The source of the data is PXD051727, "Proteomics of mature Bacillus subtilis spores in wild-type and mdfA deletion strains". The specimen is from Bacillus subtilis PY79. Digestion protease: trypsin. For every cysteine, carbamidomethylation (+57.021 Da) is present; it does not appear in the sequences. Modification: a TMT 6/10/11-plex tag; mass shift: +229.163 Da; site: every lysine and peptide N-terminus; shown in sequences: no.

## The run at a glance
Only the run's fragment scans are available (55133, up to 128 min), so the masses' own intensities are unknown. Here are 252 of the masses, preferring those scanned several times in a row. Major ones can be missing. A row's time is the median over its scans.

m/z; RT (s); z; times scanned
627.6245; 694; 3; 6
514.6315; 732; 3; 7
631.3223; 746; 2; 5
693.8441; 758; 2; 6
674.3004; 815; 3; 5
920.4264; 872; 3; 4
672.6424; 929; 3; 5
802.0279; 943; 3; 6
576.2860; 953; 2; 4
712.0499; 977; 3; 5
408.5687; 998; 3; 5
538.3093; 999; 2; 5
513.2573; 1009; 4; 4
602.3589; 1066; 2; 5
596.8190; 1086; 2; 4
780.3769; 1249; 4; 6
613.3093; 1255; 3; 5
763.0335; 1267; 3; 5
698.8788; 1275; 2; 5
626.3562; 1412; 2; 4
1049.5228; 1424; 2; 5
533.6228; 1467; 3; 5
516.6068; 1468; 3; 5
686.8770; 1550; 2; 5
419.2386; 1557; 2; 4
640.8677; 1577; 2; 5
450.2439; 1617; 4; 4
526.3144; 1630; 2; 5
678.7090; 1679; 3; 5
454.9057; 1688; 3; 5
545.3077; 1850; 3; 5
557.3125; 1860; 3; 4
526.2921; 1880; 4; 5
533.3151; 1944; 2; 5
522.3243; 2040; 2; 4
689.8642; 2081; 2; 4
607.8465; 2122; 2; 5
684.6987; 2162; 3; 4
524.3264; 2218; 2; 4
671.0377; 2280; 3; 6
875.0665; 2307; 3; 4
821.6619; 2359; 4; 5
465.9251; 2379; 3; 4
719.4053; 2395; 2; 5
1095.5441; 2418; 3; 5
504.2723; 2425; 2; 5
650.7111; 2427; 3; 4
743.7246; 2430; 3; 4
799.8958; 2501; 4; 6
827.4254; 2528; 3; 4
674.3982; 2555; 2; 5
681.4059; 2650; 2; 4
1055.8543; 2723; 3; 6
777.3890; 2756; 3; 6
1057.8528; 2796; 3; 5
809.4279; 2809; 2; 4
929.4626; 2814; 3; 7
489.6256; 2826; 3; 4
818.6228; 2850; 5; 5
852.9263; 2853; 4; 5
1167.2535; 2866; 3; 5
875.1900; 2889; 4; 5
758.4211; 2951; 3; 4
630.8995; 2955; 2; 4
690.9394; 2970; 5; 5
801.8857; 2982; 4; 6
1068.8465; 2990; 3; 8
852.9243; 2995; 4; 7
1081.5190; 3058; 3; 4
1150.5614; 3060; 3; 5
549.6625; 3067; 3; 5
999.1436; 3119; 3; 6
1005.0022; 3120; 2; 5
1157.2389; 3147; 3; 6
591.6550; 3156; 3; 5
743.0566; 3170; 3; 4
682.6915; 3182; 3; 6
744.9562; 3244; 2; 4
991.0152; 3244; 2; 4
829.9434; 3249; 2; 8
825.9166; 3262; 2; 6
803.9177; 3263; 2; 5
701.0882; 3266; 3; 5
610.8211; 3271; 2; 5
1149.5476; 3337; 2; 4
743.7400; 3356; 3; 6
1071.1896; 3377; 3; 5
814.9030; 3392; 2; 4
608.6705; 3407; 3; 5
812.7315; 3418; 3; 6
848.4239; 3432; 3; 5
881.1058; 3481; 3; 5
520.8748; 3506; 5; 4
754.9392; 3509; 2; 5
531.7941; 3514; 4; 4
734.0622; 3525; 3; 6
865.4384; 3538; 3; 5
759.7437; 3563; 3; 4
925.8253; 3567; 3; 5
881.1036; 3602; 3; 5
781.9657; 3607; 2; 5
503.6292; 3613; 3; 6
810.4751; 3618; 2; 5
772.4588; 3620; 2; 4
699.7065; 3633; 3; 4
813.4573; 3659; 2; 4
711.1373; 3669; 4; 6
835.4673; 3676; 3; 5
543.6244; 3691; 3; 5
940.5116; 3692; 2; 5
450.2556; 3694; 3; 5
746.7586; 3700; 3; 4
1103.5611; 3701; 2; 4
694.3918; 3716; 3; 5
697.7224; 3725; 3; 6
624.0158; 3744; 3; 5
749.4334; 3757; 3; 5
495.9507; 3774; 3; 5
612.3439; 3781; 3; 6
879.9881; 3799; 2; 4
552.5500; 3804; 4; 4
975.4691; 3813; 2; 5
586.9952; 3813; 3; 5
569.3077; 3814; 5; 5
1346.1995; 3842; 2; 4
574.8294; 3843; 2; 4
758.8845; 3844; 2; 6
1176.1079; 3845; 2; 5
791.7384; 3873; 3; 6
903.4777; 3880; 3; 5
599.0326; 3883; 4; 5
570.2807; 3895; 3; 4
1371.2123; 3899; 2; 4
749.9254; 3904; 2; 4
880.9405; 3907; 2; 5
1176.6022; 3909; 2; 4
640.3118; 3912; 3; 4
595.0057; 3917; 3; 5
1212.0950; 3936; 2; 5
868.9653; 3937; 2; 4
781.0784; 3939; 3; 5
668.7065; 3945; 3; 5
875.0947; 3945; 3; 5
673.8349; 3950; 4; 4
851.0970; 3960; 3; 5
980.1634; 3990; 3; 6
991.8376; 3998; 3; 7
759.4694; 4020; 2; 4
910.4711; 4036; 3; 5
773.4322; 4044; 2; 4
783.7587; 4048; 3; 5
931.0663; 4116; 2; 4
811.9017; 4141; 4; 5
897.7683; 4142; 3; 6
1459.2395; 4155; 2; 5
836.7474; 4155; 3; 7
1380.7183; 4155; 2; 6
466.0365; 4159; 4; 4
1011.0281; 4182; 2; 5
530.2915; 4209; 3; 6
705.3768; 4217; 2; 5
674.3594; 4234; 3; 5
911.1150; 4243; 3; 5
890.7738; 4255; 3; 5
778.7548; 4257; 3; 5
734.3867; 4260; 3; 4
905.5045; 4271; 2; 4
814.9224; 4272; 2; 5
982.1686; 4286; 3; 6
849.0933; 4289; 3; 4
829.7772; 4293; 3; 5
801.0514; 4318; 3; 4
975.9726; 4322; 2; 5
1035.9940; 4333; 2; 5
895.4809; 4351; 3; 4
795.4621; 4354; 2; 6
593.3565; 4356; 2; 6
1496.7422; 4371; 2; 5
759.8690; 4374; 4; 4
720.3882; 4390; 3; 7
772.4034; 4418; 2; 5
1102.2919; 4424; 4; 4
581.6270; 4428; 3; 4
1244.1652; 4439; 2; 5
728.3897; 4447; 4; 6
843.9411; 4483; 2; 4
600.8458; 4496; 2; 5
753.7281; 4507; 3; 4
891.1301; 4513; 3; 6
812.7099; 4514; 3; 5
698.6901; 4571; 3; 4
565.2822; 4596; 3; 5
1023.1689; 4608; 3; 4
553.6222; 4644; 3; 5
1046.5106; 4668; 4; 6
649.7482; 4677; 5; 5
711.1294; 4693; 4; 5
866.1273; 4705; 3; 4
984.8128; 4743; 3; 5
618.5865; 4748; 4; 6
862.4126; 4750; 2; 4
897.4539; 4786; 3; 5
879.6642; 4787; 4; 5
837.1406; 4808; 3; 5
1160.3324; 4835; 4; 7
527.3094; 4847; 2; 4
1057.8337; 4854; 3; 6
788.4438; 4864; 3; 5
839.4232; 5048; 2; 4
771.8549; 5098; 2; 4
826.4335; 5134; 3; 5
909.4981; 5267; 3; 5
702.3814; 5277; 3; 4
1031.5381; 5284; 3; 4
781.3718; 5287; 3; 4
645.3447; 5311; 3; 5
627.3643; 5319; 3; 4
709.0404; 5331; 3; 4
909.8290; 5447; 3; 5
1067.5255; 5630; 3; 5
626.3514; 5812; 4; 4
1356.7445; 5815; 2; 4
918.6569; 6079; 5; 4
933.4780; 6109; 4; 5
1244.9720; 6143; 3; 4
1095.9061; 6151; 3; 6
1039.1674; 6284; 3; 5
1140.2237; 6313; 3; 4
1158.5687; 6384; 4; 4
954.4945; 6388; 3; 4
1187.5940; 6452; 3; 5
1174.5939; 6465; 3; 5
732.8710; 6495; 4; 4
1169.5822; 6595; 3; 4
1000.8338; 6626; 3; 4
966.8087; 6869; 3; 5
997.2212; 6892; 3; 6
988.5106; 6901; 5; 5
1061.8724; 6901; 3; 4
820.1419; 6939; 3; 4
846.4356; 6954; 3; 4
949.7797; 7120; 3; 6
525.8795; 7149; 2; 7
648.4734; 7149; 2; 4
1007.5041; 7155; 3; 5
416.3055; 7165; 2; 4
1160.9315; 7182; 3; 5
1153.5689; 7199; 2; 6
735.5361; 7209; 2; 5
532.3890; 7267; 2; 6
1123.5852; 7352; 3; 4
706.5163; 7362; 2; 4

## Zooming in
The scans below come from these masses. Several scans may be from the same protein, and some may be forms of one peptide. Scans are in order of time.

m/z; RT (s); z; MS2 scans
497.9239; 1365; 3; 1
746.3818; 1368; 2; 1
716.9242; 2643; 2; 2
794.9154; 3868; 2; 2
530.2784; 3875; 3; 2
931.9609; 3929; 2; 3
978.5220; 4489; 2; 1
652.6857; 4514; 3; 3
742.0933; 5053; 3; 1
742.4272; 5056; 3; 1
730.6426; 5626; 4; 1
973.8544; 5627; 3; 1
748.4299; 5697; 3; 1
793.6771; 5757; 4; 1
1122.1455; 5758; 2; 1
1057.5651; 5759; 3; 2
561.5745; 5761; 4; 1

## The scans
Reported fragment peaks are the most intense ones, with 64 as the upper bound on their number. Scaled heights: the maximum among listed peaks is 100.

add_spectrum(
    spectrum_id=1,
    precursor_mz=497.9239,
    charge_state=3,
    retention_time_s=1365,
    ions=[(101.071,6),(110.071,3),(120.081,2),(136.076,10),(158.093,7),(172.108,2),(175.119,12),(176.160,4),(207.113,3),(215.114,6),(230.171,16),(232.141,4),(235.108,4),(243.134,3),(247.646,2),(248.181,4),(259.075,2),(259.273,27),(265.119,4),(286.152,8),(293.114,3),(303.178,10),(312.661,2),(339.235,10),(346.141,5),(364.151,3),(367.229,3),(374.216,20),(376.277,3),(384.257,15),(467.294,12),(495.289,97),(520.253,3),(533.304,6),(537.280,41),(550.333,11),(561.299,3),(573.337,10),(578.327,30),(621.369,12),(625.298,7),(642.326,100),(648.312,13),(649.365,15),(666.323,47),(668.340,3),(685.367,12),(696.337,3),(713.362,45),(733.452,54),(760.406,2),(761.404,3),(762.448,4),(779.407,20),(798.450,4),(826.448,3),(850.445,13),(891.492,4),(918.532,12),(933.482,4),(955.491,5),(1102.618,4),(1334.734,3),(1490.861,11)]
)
Interpretation: HQM(ox)ALEYAAGR [99%]
Source protein: Isochorismatase (dhbB, P45743)
Annotation: b3 = 642.326; b2 = 495.289; y6 = 666.323; b4 = 713.362; y5 = 537.280; b3-CH4SO = 578.327; y4 = 374.216; y7 = 779.407; tag ion = 230.171; b4-CH4SO = 649.365; y8 = 850.445; y6-H2O = 648.312; a2 = 467.294; y1 = 175.119; a4 = 685.367; imm Y = 136.076; a1 = 339.235; y3 = 303.178; y3-NH3 = 286.152; y1-NH3 = 158.093; b3-NH3 = 625.298; y2-NH3 = 215.114; imm Q = 101.071; internal EYA-H2O = 346.141; b6 = 955.491; b5-CH4SO = 762.448; b6-CH4SO = 891.492; y9-CH4SO = 933.482; internal EY-CO = 265.119; internal YA = 235.108; y2 = 232.141; a5 = 798.450; y7-H2O = 761.404; b5 = 826.448; imm H = 110.071; b4-NH3 = 696.337; internal EY = 293.114; internal EYA = 364.151; b1 = 367.229; internal LE = 243.134; internal YA-CO = 207.113; y5-NH3 = 520.253; b3-H2O^2+ = 312.661

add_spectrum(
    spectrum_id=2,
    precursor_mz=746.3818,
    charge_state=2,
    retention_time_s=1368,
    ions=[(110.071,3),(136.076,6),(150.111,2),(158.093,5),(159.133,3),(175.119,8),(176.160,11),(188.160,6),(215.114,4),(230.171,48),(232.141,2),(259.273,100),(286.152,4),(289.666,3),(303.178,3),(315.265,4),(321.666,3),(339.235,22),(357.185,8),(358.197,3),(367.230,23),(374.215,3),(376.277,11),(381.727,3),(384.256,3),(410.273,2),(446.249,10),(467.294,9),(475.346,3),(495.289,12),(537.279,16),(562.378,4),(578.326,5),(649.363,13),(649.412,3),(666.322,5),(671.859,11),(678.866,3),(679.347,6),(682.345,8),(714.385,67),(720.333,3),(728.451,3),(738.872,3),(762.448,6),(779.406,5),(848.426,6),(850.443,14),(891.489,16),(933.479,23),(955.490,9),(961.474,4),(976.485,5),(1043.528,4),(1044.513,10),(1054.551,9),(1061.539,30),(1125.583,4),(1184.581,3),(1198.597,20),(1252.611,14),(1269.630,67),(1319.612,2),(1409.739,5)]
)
Same neutral mass as scan 1, in a different charge state and at about the same time. Recurring here: that scan's y1, y2, y3, y4, y5, y6, y7 and y8.
Interpretation: HQM(ox)ALEYAAGR [99%]
Source protein: Isochorismatase (dhbB, P45743)
Annotation: p-CH4SO^2+ = 714.385; tag ion = 230.171; y10-CH4SO = 1061.539; y9-CH4SO = 933.479; b1 = 367.230; a1 = 339.235; b6-CH4SO = 891.489; y5 = 537.279; y8 = 850.443; b4-CH4SO = 649.363; b2 = 495.289; b7-CH4SO = 1054.551; a2 = 467.294; b6 = 955.490; y4-NH3 = 357.185; y1 = 175.119; b5-CH4SO = 762.448; imm Y = 136.076; b3-CH4SO = 578.326; y1-NH3 = 158.093; y7 = 779.406; y6 = 666.322; y3-NH3 = 286.152; y2-NH3 = 215.114; y4 = 374.215; y3 = 303.178; imm H = 110.071; y2 = 232.141

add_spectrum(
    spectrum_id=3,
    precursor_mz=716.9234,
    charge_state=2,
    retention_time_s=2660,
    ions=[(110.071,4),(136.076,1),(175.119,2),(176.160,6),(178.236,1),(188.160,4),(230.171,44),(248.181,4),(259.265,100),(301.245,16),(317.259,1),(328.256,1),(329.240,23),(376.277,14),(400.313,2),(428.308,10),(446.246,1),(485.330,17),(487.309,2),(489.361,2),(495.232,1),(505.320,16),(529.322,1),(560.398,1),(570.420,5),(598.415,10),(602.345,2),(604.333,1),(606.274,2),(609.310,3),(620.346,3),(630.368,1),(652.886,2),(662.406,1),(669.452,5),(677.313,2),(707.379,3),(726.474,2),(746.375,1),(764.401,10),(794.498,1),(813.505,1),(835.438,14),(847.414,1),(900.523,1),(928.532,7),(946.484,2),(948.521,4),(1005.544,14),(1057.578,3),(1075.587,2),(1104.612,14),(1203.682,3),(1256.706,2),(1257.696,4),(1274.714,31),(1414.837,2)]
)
Interpretation: VVGIAGSDEK [99%]
Source protein: Putative NADP-dependent oxidoreductase YfmJ (yfmJ, O34812)
Annotation: tag ion = 230.171; b1 = 329.240; b3 = 485.330; y2 = 505.320; a1 = 301.245; y9 = 1104.612; y1 = 376.277; y6 = 835.438; y8 = 1005.544; y5 = 764.401; b2 = 428.308; b4 = 598.415; b8 = 928.532; b5 = 669.452; a4 = 570.420; y7 = 948.521; y3 = 620.346; b9 = 1057.578; y4 = 707.379; a2 = 400.313; b6 = 726.474; y2-H2O = 487.309; b7 = 813.505

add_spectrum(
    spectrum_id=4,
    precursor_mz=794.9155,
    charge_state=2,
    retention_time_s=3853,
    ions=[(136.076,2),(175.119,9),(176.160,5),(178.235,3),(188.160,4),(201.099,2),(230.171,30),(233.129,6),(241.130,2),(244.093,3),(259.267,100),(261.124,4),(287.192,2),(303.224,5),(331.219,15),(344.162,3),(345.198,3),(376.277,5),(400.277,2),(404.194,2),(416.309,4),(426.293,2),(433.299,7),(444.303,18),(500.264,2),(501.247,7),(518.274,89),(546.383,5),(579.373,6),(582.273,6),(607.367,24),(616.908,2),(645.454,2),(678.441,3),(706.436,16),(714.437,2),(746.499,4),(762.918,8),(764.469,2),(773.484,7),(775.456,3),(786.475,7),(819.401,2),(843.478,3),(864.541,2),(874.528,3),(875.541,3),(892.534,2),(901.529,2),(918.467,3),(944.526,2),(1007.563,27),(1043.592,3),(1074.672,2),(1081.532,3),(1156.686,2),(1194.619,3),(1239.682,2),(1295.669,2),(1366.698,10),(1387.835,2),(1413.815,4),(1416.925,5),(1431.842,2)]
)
Interpretation: TLYVSVDPYM(ox)R [99%]
Source protein: Putative NADP-dependent oxidoreductase YfmJ (yfmJ, O34812)
Annotation: y4-CH4SO = 518.274; tag ion = 230.171; b7 = 1007.563; b3 = 607.367; b2 = 444.303; b4 = 706.436; b1 = 331.219; y1 = 175.119; p-CH4SO^2+ = 762.918; y4 = 582.273; a3 = 579.373; a1 = 303.224; a2 = 416.309; b5-H2O = 775.456; b6-H2O = 874.528; y8-CH4SO = 918.467; y10-CH4SO = 1194.619; y9-CH4SO = 1081.532; a4 = 678.441; imm Y = 136.076; y7-CH4SO = 819.401; b6 = 892.534; a6 = 864.541; b2-H2O = 426.293

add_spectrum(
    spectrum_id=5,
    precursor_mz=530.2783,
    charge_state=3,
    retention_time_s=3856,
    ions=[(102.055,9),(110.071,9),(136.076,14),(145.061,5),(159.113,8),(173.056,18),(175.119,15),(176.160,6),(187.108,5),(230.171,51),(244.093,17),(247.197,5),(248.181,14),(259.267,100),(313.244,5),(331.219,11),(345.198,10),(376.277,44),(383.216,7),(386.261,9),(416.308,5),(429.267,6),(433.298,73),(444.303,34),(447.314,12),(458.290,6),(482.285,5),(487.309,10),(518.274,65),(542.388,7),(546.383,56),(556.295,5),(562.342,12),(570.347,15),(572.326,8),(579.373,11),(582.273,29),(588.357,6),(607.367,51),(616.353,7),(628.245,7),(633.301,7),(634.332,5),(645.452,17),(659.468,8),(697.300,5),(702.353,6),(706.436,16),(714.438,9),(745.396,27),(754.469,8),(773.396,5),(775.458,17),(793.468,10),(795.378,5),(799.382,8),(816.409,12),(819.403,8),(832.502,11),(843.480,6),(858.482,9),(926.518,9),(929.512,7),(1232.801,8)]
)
Same neutral mass as scan 4, in a different charge state and at about the same time. Recurring here: that scan's b1, b2, b3, b4, y1 and y4.
Interpretation: TLYVSVDPYM(ox)R [99%]
Source protein: Putative NADP-dependent oxidoreductase YfmJ (yfmJ, O34812)
Annotation: y4-CH4SO = 518.274; tag ion = 230.171; b3 = 607.367; b2 = 444.303; y4 = 582.273; b5-H2O = 775.458; b4 = 706.436; y1 = 175.119; imm Y = 136.076; b1 = 331.219; a3 = 579.373; b5 = 793.468; y7-CH4SO = 819.403; y5-CH4SO = 633.301; a2 = 416.308; y5 = 697.300
Likely also present: TDGIELAVEGK/3 at m/z 530.64, with y1 = 376.277; y2 = 433.298; y3 = 562.342; b4 = 616.353; b5 = 745.396; b6 = 858.482; b7 = 929.512

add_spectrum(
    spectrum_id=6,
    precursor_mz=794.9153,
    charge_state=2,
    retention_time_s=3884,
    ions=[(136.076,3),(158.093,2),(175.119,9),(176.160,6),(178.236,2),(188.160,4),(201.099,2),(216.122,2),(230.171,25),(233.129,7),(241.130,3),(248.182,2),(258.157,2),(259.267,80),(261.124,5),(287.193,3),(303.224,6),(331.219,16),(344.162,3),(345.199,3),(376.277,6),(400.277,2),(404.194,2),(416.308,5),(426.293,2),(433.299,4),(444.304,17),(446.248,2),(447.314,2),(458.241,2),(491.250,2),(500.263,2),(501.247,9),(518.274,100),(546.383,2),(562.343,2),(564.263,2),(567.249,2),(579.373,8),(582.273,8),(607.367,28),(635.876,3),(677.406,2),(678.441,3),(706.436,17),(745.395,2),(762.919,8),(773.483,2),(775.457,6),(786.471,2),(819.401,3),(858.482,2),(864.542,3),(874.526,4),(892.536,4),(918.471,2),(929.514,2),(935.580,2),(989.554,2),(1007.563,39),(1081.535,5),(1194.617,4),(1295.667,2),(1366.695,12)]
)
Same precursor as scan 4. The peaks in common include that scan's b1, b2, b3, b4, b6, b7, y1 and y4.
Interpretation: TLYVSVDPYM(ox)R [99%]
Source protein: Putative NADP-dependent oxidoreductase YfmJ (yfmJ, O34812)
Annotation: y4-CH4SO = 518.274; b7 = 1007.563; b3 = 607.367; tag ion = 230.171; b2 = 444.304; b4 = 706.436; b1 = 331.219; y1 = 175.119; y4 = 582.273; a3 = 579.373; p-CH4SO^2+ = 762.919; a1 = 303.224; b5-H2O = 775.457; a2 = 416.308; y9-CH4SO = 1081.535; y10-CH4SO = 1194.617; b6 = 892.536; b6-H2O = 874.526; imm Y = 136.076; y7-CH4SO = 819.401; a4 = 678.441; a6 = 864.542; b2-H2O = 426.293; b7-H2O = 989.554; y8-CH4SO = 918.471; y2-CH4SO = 258.157; y1-NH3 = 158.093; y9-H2O^2+ = 564.263
Likely also present: TDGIELAVEGK/2 at m/z 795.46, with y1 = 376.277; y2 = 433.299; b2 = 446.248; y3 = 562.343; b5 = 745.395; b6 = 858.482; b7 = 929.514

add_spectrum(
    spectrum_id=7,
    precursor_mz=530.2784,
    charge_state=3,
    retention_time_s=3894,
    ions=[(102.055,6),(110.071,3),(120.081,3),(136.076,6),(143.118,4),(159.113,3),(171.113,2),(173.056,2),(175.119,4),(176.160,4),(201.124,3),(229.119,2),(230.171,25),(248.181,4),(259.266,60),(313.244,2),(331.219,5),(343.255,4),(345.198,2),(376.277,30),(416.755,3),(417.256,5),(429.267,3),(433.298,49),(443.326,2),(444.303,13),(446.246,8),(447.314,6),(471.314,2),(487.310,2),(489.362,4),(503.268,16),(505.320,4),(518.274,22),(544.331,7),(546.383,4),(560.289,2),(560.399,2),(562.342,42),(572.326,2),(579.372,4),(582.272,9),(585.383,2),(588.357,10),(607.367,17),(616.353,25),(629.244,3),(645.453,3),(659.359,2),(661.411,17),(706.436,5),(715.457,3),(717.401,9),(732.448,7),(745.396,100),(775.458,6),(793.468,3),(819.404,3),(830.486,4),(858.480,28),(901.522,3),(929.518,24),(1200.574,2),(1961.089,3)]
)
Same precursor as scan 5. Shared peaks include that scan's b1, b2, b3, b4, b5, y1 and y4.
Interpretation: TLYVSVDPYM(ox)R [90%]
Source protein: Putative NADP-dependent oxidoreductase YfmJ (yfmJ, O34812)
Annotation: tag ion = 230.171; y4-CH4SO = 518.274; b3 = 607.367; b2 = 444.303; y4 = 582.272; imm Y = 136.076; b5-H2O = 775.458; b1 = 331.219; b4 = 706.436; a3 = 579.372; y1 = 175.119; b5 = 793.468; y7-CH4SO = 819.404
Likely also present: TDGIELAVEGK/3 at m/z 530.64, with y1 = 376.277; y2 = 433.298; b2 = 446.246; b3 = 503.268; y3 = 562.342; b4 = 616.353; y4 = 661.411; y5 = 732.448; b5 = 745.396; b6 = 858.480; b7 = 929.518

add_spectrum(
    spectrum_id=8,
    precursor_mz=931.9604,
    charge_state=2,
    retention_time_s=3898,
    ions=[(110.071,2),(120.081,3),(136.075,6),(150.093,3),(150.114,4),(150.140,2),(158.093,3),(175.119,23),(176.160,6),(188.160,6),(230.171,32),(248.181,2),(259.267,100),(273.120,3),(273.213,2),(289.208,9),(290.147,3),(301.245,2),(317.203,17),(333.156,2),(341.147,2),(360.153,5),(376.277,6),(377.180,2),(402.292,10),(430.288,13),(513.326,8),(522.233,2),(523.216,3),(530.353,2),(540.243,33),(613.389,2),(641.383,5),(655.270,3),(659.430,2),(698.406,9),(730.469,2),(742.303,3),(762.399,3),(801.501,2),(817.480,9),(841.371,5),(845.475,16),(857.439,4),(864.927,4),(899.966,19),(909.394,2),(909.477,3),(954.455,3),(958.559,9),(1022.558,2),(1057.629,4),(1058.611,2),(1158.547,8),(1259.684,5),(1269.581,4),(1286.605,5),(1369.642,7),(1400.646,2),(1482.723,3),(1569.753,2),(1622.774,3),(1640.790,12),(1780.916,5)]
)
Interpretation: SLM(ox)QGFIVSDYSDR [99%]
Source protein: Putative NADP-dependent oxidoreductase YfmJ (yfmJ, O34812)
Annotation: y4 = 540.243; tag ion = 230.171; y1 = 175.119; p-CH4SO^2+ = 899.966; b1 = 317.203; b6-CH4SO = 845.475; b2 = 430.288; a2 = 402.292; a1 = 289.208; b5-CH4SO = 698.406; b7-CH4SO = 958.559; y10 = 1158.547; b3-CH4SO = 513.326; y12-CH4SO = 1369.642; imm Y = 136.075; b10-CH4SO = 1259.684; y3-NH3 = 360.153; y7 = 841.371; y11 = 1286.605; b4-CH4SO = 641.383; b8-CH4SO = 1057.629; y11-NH3 = 1269.581; y8 = 954.455; y13-CH4SO = 1482.723; b6 = 909.477; y1-NH3 = 158.093; y6 = 742.303; y5 = 655.270; y4-NH3 = 523.216; imm F = 120.081; y2-NH3 = 273.120; y2 = 290.147; b5 = 762.399; y4-H2O = 522.233; y3 = 377.180; b7 = 1022.558; internal QGF = 333.156

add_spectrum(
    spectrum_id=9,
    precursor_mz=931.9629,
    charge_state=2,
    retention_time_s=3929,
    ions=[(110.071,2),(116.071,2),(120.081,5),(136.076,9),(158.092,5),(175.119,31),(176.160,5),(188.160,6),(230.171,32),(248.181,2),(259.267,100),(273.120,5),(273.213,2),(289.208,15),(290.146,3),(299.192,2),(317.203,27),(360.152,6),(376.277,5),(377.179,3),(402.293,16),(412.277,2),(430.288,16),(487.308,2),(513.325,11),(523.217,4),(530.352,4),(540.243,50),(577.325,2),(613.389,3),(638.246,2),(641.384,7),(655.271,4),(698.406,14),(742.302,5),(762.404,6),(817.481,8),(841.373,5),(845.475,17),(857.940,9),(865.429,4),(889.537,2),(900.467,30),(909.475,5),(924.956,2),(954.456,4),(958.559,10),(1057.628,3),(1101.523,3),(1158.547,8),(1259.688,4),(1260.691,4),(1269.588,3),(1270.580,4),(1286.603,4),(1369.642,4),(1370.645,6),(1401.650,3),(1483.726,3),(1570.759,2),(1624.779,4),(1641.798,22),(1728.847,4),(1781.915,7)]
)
Same precursor as scan 8. Recurring here: that scan's y3, y4, y5, y6, y7, y8, y10 and y11.
Interpretation: SLM(ox)QGFIVSDYSDR [99%]
Source protein: Putative NADP-dependent oxidoreductase YfmJ (yfmJ, O34812)
Annotation: y4 = 540.243; tag ion = 230.171; y1 = 175.119; b1 = 317.203; b6-CH4SO = 845.475; b2 = 430.288; a2 = 402.293; a1 = 289.208; b5-CH4SO = 698.406; b3-CH4SO = 513.325; b7-CH4SO = 958.559; imm Y = 136.076; y10 = 1158.547; b4-CH4SO = 641.384; y3-NH3 = 360.152; b5 = 762.404; imm F = 120.081; y2-NH3 = 273.120; y7 = 841.373; b6 = 909.475; y1-NH3 = 158.092; y6 = 742.302; y4-NH3 = 523.217; b10-CH4SO 13C = 1260.691; y5 = 655.271; y11 = 1286.603; y12-CH4SO = 1369.642; y8 = 954.456; b10-CH4SO = 1259.688; b8-CH4SO = 1057.628; y9 = 1101.523; y11-NH3 = 1269.588; y3 = 377.179; y2 = 290.146; b3 = 577.325; b2-H2O = 412.277; y5-NH3 = 638.246

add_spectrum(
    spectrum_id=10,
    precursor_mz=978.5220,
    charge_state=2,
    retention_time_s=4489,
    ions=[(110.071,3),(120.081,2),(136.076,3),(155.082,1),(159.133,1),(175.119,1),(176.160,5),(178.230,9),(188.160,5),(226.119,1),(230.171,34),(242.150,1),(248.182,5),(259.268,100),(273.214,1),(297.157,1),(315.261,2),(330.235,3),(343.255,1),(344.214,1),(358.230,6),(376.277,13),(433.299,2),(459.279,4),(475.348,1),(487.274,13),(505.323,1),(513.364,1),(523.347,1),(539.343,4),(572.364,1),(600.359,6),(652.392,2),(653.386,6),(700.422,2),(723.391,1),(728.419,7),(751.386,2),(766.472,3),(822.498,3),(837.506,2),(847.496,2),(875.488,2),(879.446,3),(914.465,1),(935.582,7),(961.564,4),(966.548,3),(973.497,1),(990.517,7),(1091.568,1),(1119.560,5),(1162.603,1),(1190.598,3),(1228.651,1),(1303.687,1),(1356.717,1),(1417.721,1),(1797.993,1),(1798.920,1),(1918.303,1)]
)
Interpretation: QELQFDEAINYK [90%]
Source protein: Putative NADP-dependent oxidoreductase YfmJ (yfmJ, O34812)
Annotation: tag ion = 230.171; y1 = 376.277; b2 = 487.274; b6 = 990.517; b4 = 728.419; y3 = 653.386; b3 = 600.359; b1 = 358.230; b7 = 1119.560; y2 = 539.343; a2 = 459.279; imm Y = 136.076; a1 = 330.235; b8 = 1190.598; y6 = 966.548; y4 = 766.472; a4 = 700.422; y5 = 837.506; imm F = 120.081; b5 = 875.488; a5 = 847.496; a8 = 1162.603; a3 = 572.364; y9 = 1356.717; y8 = 1228.651; b9 = 1303.687; a7 = 1091.568; b10 = 1417.721; b6-NH3 = 973.497

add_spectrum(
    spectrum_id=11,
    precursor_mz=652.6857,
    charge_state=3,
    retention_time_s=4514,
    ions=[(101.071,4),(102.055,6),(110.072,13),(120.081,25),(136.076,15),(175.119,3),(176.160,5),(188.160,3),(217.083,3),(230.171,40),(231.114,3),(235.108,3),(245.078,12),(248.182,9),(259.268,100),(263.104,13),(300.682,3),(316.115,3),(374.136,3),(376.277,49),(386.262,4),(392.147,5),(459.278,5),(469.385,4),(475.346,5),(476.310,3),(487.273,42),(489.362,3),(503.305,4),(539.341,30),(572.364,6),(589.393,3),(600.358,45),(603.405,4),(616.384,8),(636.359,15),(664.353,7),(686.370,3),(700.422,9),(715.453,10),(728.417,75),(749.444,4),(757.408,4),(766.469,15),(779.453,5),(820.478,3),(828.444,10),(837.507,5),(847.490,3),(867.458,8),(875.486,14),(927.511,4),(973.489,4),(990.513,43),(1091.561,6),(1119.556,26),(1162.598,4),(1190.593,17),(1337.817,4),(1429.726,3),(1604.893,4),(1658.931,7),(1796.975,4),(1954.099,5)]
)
The same neutral mass as scan 10, in a different charge state and at about the same time. The peaks in common include that scan's b5, b6, b7, b8, y1, y2, y4 and y5.
Interpretation: QELQFDEAINYK [99%]
Source protein: Putative NADP-dependent oxidoreductase YfmJ (yfmJ, O34812)
Annotation: b4 = 728.417; y1 = 376.277; b3 = 600.358; b6 = 990.513; b2 = 487.273; tag ion = 230.171; y2 = 539.341; b7 = 1119.556; imm F = 120.081; b8 = 1190.593; imm Y = 136.076; y3-NH3 = 636.359; y4 = 766.469; b5 = 875.486; internal FD = 263.104; internal DE = 245.078; a4 = 700.422; a7 = 1091.561; imm E = 102.055; a3 = 572.364; a2 = 459.278; internal FDE = 392.147; y5 = 837.507; imm Q = 101.071; a8 = 1162.598; y4-NH3 = 749.444; b6-NH3 = 973.489; internal FDE-H2O = 374.136; internal FD-CO = 235.108; a5 = 847.490; internal DEA = 316.115; y5-NH3 = 820.478; internal DE-CO = 217.083

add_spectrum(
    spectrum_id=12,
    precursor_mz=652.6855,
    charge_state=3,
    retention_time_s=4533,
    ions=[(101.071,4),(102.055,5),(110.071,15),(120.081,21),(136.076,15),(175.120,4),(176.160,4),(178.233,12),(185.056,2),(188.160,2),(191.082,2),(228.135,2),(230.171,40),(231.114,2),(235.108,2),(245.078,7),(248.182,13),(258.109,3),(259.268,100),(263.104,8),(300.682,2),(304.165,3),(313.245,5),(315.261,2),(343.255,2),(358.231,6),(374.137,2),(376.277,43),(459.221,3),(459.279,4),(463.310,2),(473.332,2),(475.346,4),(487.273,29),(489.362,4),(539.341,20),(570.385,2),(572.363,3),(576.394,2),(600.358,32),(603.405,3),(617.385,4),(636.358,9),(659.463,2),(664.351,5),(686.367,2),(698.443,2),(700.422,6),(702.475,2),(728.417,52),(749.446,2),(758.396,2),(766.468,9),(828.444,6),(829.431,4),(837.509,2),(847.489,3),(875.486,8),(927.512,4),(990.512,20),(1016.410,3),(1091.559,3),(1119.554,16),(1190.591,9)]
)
The same precursor as scan 11 and at about the same time. Recurring here: that scan's b5, b6, b7, b8, y1, y2, y4 and y5.
Interpretation: QELQFDEAINYK [99%]
Source protein: Putative NADP-dependent oxidoreductase YfmJ (yfmJ, O34812)
Annotation: b4 = 728.417; y1 = 376.277; tag ion = 230.171; b3 = 600.358; b2 = 487.273; imm F = 120.081; b6 = 990.512; y2 = 539.341; b7 = 1119.554; imm Y = 136.076; b8 = 1190.591; y4 = 766.468; y3-NH3 = 636.358; b5 = 875.486; internal FD = 263.104; internal DE = 245.078; a4 = 700.422; b1 = 358.231; imm E = 102.055; imm Q = 101.071; a2 = 459.279; a3 = 572.363; a7 = 1091.559; a5 = 847.489; y5 = 837.509; internal FD-CO = 235.108; y4-NH3 = 749.446; internal IN = 228.135

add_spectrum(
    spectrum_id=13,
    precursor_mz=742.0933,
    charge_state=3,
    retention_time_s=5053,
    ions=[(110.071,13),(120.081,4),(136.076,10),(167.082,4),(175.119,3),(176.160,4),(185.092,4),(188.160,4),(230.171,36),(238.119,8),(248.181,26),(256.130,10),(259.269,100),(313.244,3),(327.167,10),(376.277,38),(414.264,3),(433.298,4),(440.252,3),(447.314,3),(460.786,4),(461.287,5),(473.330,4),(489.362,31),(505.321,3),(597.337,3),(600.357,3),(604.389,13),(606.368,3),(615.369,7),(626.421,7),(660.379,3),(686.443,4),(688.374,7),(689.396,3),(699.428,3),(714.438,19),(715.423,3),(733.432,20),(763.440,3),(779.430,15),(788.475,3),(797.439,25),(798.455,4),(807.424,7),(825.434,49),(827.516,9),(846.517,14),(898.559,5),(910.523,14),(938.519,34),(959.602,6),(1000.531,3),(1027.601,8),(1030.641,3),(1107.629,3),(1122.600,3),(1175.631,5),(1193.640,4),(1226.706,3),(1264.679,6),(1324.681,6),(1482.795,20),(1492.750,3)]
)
Interpretation: ALSGGVIAEVVSDGNHLK [90%]
Source protein: Putative NADP-dependent oxidoreductase YfmJ (yfmJ, O34812)
Annotation: y1 = 376.277; tag ion = 230.171; y2 = 489.362; b6 = 714.438; imm H = 110.071; b7 = 827.516; b9 = 1027.601; b5 = 615.369; y3 = 626.421; b8 = 898.559; a6 = 686.443; a3 = 473.330
Likely also present: EISEHIPSAALIEDIK/3 at m/z 741.76, with y3 = 604.389; b4 = 688.374; y4 = 733.432; b5 = 825.434; y5 = 846.517; b6 = 938.519; y6 = 959.602; y7 = 1030.641; b8 = 1122.600; b9 = 1193.640; b10 = 1264.679

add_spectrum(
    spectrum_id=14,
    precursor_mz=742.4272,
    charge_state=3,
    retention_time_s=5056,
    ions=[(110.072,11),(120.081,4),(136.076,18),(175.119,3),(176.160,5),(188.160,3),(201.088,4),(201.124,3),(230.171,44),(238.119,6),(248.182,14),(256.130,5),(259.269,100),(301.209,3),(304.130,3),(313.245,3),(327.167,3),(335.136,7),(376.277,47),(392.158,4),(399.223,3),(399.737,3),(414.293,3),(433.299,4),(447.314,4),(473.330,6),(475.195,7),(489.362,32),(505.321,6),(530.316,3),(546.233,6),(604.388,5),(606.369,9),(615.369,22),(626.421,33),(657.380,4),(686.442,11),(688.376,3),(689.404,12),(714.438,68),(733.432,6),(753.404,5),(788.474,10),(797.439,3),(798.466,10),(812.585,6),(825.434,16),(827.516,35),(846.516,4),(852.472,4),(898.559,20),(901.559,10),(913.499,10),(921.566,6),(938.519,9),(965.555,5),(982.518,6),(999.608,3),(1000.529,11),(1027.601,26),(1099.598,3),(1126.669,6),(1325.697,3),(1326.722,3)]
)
Compared with scan 13, the neutral mass is about 1.00 Da heavier. Shared peaks include scan 13's b5, b6, b7, b8, b9, y1, y2 and y3.
Interpretation: ALSGGVIAEVVSDGN(deam)HLK [98%]
Source protein: Putative NADP-dependent oxidoreductase YfmJ (yfmJ, O34812)
Annotation: b6 = 714.438; y1 = 376.277; tag ion = 230.171; b7 = 827.516; y3 = 626.421; y2 = 489.362; b9 = 1027.601; b5 = 615.369; b8 = 898.559; imm H = 110.072; a6 = 686.442; y7 = 1000.529; y6 = 913.499; y5 = 798.466; a3 = 473.330; b10 = 1126.669; y7-H2O = 982.518; internal AE = 201.088; internal AEVV = 399.223; y8 = 1099.598; b2 = 414.293; y13-NH3^2+ = 797.439; a9 = 999.608; b1 = 301.209; internal LS = 201.124; y5^2+ = 399.737

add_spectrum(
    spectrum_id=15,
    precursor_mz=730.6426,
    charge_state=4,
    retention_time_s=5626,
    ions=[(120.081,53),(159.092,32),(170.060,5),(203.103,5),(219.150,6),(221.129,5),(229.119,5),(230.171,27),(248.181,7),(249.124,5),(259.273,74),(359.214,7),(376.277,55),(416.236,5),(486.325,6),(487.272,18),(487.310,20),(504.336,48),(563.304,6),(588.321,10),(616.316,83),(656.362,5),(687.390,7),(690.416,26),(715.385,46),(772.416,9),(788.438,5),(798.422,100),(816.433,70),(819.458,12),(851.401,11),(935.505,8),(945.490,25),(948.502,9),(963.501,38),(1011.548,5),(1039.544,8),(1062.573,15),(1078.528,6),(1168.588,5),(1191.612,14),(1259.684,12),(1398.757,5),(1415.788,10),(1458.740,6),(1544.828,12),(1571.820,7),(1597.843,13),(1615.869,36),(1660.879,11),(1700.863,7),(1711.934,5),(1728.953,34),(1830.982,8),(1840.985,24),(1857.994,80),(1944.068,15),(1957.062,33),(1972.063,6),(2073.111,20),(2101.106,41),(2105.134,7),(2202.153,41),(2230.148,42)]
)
Interpretation: EGAEVTFVELAERPTIEEWQK [99%]
Source protein: Isochorismatase (dhbB, P45743)
Annotation: b6-H2O = 798.422; b4 = 616.316; y13 = 1857.994; b6 = 816.433; y1 = 376.277; imm F = 120.081; y2 = 504.336; b5 = 715.385; b18 = 2230.148; a18 = 2202.153; b17 = 2101.106; b7 = 963.501; y11 = 1615.869; y12 = 1728.953; y14 = 1957.062; imm W = 159.092; tag ion = 230.171; y3 = 690.416; b7-H2O = 945.490; b15-H2O = 1840.985; y2-NH3 = 487.310; a17 = 2073.111; b3 = 487.272; a16 = 1944.068; b8 = 1062.573; b9 = 1191.612; y8 = 1259.684; y4 = 819.458; y10 = 1544.828; b13 = 1660.879; a4 = 588.321; y9 = 1415.788; y5 = 948.502; a7 = 935.505; a5 = 687.390; b1 = 359.214; b16 = 1972.063; y2-H2O = 486.325; internal TF-CO = 221.129; internal EV = 229.119; b2 = 416.236; y12-NH3 = 1711.934; y9-NH3 = 1398.757; internal TF = 249.124; a6 = 788.438

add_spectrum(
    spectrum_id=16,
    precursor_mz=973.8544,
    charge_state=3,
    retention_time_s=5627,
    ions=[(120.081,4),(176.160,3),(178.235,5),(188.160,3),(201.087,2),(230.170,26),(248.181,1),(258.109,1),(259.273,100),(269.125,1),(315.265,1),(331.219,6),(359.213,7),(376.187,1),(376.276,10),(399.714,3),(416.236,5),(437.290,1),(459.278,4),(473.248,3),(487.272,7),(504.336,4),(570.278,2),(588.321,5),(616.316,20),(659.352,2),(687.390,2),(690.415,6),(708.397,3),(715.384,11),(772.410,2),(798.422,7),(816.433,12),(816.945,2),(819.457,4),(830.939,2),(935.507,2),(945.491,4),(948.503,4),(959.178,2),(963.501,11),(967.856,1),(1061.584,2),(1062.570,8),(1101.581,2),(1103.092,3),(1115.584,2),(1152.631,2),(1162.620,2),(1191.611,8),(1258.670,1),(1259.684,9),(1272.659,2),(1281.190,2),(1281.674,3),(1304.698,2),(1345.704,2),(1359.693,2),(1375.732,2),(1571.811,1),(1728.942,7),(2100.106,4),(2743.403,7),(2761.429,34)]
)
The same neutral mass as scan 15, at another charge and at about the same time. Recurring here: that scan's b9, y1, y2, y3, y4, y5, y8 and y12.
Interpretation: EGAEVTFVELAERPTIEEWQK [99%]
Source protein: Isochorismatase (dhbB, P45743)
Annotation: tag ion = 230.170; b4 = 616.316; b6 = 816.433; b7 = 963.501; b5 = 715.384; y1 = 376.276; y8 = 1259.684; b8 = 1062.570; b9 = 1191.611; b1 = 359.213; b3 = 487.272; y12 = 1728.942; b6-H2O = 798.422; a1 = 331.219; y3 = 690.415; a4 = 588.321; b2 = 416.236; y2 = 504.336; a3 = 459.278; imm F = 120.081; y4 = 819.457; b7-H2O = 945.491; y5 = 948.503; y9^2+ = 708.397; y16^2+ = 1103.092; y17^2+ = 1152.631; y6 = 1061.584; b18^2+ = 1115.584; a7 = 935.507; y20^2+ = 1281.190; internal PTIEE = 570.278; b10 = 1304.698; a5 = 687.390; b20^2+ = 1272.659; b11 = 1375.732; internal AE = 201.087; b13^2+ = 830.939; internal GAE = 258.109; internal FVE = 376.187; p-H2O^3+ = 967.856

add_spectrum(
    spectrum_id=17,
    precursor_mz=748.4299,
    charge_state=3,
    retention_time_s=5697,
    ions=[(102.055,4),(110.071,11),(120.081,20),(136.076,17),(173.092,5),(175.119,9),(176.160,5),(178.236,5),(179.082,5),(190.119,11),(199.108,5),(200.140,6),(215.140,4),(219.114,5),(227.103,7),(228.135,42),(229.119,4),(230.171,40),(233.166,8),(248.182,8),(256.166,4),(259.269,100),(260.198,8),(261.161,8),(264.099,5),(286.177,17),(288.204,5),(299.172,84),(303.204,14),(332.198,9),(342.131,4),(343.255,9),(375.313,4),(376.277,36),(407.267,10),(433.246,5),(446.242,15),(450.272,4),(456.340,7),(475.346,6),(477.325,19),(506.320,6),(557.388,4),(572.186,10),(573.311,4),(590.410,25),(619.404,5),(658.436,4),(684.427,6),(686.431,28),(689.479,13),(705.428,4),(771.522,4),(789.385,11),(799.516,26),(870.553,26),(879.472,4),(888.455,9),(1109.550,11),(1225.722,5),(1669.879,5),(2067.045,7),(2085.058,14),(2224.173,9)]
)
Interpretation: IITELAPEDDDLVLTK [99%]
Source protein: Isochorismatase (dhbB, P45743)
Annotation: tag ion = 230.171; y1 = 376.277; b4 = 686.431; b6 = 870.553; b5 = 799.516; y3 = 590.410; y2 = 477.325; y4 = 689.479; internal PEDDD = 572.186; b1 = 343.255; b2 = 456.340; y13-NH3 = 1669.879; b3 = 557.388; a4 = 658.436; imm E = 102.055; a5 = 771.522; internal PED = 342.131

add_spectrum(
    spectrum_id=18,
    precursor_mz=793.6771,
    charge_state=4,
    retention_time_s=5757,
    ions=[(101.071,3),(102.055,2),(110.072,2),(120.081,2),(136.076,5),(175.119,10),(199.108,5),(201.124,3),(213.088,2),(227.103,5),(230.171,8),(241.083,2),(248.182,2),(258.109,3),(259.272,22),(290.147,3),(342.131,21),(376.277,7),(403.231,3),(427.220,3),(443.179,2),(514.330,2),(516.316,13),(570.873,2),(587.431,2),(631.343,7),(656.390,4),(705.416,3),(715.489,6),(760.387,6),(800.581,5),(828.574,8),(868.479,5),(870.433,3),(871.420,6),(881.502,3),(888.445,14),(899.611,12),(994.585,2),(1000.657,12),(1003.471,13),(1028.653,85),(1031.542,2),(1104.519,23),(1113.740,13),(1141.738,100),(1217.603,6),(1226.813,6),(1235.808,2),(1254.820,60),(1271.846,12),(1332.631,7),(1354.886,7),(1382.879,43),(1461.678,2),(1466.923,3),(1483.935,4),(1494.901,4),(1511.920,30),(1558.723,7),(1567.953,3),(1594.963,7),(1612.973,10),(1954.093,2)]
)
Interpretation: KQIAELLQETPEDITDQEDLLDR isolated at M+1 [99%]
Source protein: Isochorismatase (dhbB, P45743)
Annotation: b6 = 1141.738; b5 = 1028.653; b7 = 1254.820; b8 = 1382.879; b9 = 1511.920; y9 = 1104.519; internal PED = 342.131; y7 = 888.445; a6 = 1113.740; y8 = 1003.471; y4 = 516.316; b4 = 899.611; a5 = 1000.657; b10 = 1612.973; y1 = 175.119; b3 = 828.574; tag ion = 230.171; y11 = 1332.631; a8 = 1354.886; b10-H2O = 1594.963; y13 = 1558.723; y5 = 631.343; y10 = 1217.603; y6 = 760.387; y7-NH3 = 871.420; b2 = 715.489; internal PE = 227.103; internal TP = 199.108; a3 = 800.581; a9 = 1483.935; b9-NH3 = 1494.901; y3 = 403.231; y2 = 290.147; imm Q = 101.071; internal QE = 258.109; y7-H2O = 870.433; internal TPED = 443.179; imm E = 102.055; y12 = 1461.678; b1 = 587.431; b13 = 1954.093

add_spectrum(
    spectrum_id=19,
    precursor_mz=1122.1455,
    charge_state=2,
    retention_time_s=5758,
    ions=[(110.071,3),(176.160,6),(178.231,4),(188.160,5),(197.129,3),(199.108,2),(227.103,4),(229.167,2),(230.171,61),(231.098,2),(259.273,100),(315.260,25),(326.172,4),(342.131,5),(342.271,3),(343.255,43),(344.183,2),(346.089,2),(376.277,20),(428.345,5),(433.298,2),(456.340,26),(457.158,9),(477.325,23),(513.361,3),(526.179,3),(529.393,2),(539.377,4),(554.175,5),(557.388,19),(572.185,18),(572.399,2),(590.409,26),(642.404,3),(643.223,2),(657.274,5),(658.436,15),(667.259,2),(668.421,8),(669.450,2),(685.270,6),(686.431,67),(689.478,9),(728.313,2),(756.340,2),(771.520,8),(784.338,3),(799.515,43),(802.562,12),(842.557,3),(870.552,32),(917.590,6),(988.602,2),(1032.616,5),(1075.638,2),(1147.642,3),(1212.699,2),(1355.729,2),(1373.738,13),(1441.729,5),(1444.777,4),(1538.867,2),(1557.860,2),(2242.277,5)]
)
Same neutral mass as scan 17, in a different charge state. Recurring here: that scan's b3, b4, b5, b6, y1, y2, y3 and y4.
Interpretation: IITELAPEDDDLVLTK [99%]
Source protein: Isochorismatase (dhbB, P45743)
Annotation: b4 = 686.431; tag ion = 230.171; b1 = 343.255; b5 = 799.515; b6 = 870.552; b2 = 456.340; y3 = 590.409; a1 = 315.260; y2 = 477.325; y1 = 376.277; b3 = 557.388; internal PEDDD = 572.185; a4 = 658.436; y10 = 1373.738; y5 = 802.562; y4 = 689.478; internal PEDD = 457.158; b4-H2O = 668.421; a5 = 771.520; y6 = 917.590; internal PEDDDL = 685.270; internal PED = 342.131; b11 = 1441.729; a2 = 428.345; y7 = 1032.616; internal ITE-H2O = 326.172; y11 = 1444.777; internal PE = 227.103; b3-H2O = 539.377; a6 = 842.557; y8 = 1147.642; internal ITE = 344.183; a3 = 529.393; internal PE-CO = 199.108; internal TE = 231.098; y3-H2O = 572.399; internal DDD = 346.089; y10-H2O = 1355.729; y12 = 1557.860

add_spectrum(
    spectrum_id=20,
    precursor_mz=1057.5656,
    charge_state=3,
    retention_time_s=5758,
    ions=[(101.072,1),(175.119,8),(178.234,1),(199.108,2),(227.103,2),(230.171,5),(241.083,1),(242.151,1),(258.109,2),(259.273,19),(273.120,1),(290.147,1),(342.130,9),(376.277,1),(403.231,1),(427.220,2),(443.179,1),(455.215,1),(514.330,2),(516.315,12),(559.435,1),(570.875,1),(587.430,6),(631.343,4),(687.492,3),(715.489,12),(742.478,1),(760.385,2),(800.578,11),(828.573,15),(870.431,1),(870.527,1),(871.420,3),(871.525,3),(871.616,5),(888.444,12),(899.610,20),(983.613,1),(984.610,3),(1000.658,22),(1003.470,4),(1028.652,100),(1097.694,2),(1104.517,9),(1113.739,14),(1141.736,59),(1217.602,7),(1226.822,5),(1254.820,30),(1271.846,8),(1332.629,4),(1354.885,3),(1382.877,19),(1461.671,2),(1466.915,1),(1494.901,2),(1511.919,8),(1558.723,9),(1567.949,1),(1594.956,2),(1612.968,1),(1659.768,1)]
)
Interpretation: KQIAELLQETPEDITDQEDLLDR [99%]
Source protein: Isochorismatase (dhbB, P45743)
Annotation: b5 = 1028.652; b6 = 1141.736; b7 = 1254.820; a5 = 1000.658; b4 = 899.610; b8 = 1382.877; b3 = 828.573; a6 = 1113.739; b2 = 715.489; y7 = 888.444; y4 = 516.315; a3 = 800.578; internal PED = 342.130; y13 = 1558.723; y9 = 1104.517; b9 = 1511.919; y1 = 175.119; y10 = 1217.602; b1 = 587.430; a7 = 1226.822; tag ion = 230.171; a4 = 871.616; y5 = 631.343; y8 = 1003.470; y11 = 1332.629; a2 = 687.492; y7-NH3 = 871.420; a8 = 1354.885; internal TP = 199.108; internal PE = 227.103; b9-NH3 = 1494.901; internal QE = 258.109; y12 = 1461.671; y6 = 760.385; b10-H2O = 1594.956; y2-NH3 = 273.120; internal QI = 242.151; y3 = 403.231; internal TPED = 443.179; b10 = 1612.968; internal PEDI = 455.215; y7-H2O = 870.431; imm Q = 101.072; a1 = 559.435; y2 = 290.147; y14 = 1659.768

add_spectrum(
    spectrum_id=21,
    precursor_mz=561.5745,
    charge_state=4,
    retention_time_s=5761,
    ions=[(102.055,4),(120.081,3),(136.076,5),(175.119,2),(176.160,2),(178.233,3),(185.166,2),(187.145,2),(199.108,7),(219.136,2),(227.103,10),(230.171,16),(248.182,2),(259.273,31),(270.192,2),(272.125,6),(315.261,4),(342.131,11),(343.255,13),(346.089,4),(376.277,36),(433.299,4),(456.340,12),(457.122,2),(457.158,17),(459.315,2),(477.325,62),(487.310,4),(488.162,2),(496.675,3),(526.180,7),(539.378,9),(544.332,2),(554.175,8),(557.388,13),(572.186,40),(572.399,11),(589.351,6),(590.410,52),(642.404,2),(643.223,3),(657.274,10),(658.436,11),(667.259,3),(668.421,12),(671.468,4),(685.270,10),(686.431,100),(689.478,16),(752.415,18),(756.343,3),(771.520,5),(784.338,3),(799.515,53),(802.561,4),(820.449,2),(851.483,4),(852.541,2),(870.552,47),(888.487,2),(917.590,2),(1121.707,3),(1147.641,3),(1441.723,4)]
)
The same neutral mass as scan 17, at another charge. Shared peaks include scan 17's b3, b4, b5, b6, y1, y2, y3 and y4.
Interpretation: IITELAPEDDDLVLTK [99%]
Source protein: Isochorismatase (dhbB, P45743)
Annotation: b4 = 686.431; y2 = 477.325; b5 = 799.515; y3 = 590.410; b6 = 870.552; internal PEDDD = 572.186; y1 = 376.277; internal PEDD = 457.158; tag ion = 230.171; y4 = 689.478; b3 = 557.388; b1 = 343.255; b2 = 456.340; b4-H2O = 668.421; a4 = 658.436; y3-H2O = 572.399; internal PED = 342.131; internal PEDDDL = 685.270; internal PE = 227.103; b3-H2O = 539.378; internal PE-CO = 199.108; a5 = 771.520; b11 = 1441.723; y5 = 802.561; y4-H2O = 671.468; a1 = 315.261; internal DDD = 346.089; imm E = 102.055; y8 = 1147.641; y6 = 917.590; y2-H2O = 459.315; b6-H2O = 852.541

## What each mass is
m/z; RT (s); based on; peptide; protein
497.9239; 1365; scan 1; HQM(ox)ALEYAAGR; dhbB
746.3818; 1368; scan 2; HQM(ox)ALEYAAGR; dhbB
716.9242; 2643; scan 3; VVGIAGSDEK; yfmJ
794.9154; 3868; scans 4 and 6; TLYVSVDPYM(ox)R; yfmJ
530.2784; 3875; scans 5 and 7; TLYVSVDPYM(ox)R; yfmJ
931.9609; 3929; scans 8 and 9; SLM(ox)QGFIVSDYSDR; yfmJ
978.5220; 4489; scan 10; QELQFDEAINYK; yfmJ
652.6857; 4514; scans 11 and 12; QELQFDEAINYK; yfmJ
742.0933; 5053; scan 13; ALSGGVIAEVVSDGNHLK; yfmJ
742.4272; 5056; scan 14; ALSGGVIAEVVSDGN(deam)HLK; yfmJ
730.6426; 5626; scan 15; EGAEVTFVELAERPTIEEWQK; dhbB
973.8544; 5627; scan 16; EGAEVTFVELAERPTIEEWQK; dhbB
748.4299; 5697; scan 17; IITELAPEDDDLVLTK; dhbB
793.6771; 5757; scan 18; KQIAELLQETPEDITDQEDLLDR isolated at M+1; dhbB
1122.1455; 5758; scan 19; IITELAPEDDDLVLTK; dhbB
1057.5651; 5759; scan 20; KQIAELLQETPEDITDQEDLLDR; dhbB
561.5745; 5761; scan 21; IITELAPEDDDLVLTK; dhbB

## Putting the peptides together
- Scans 1, 2, 15, 16, 17, 18, 19, 20 and 21: 4 peptides of Isochorismatase (dhbB, P45743). These scans cover residues 108-123, 186-196, 237-259 and 276-296 of its 312 residues.
- Scans 3, 4, 5, 6, 7, 8, 9, 10, 11, 12, 13 and 14: 5 peptides of Putative NADP-dependent oxidoreductase YfmJ (yfmJ, O34812). These scans cover residues 42-52, 70-87, 173-182, 188-199 and 272-285 of its 339 residues.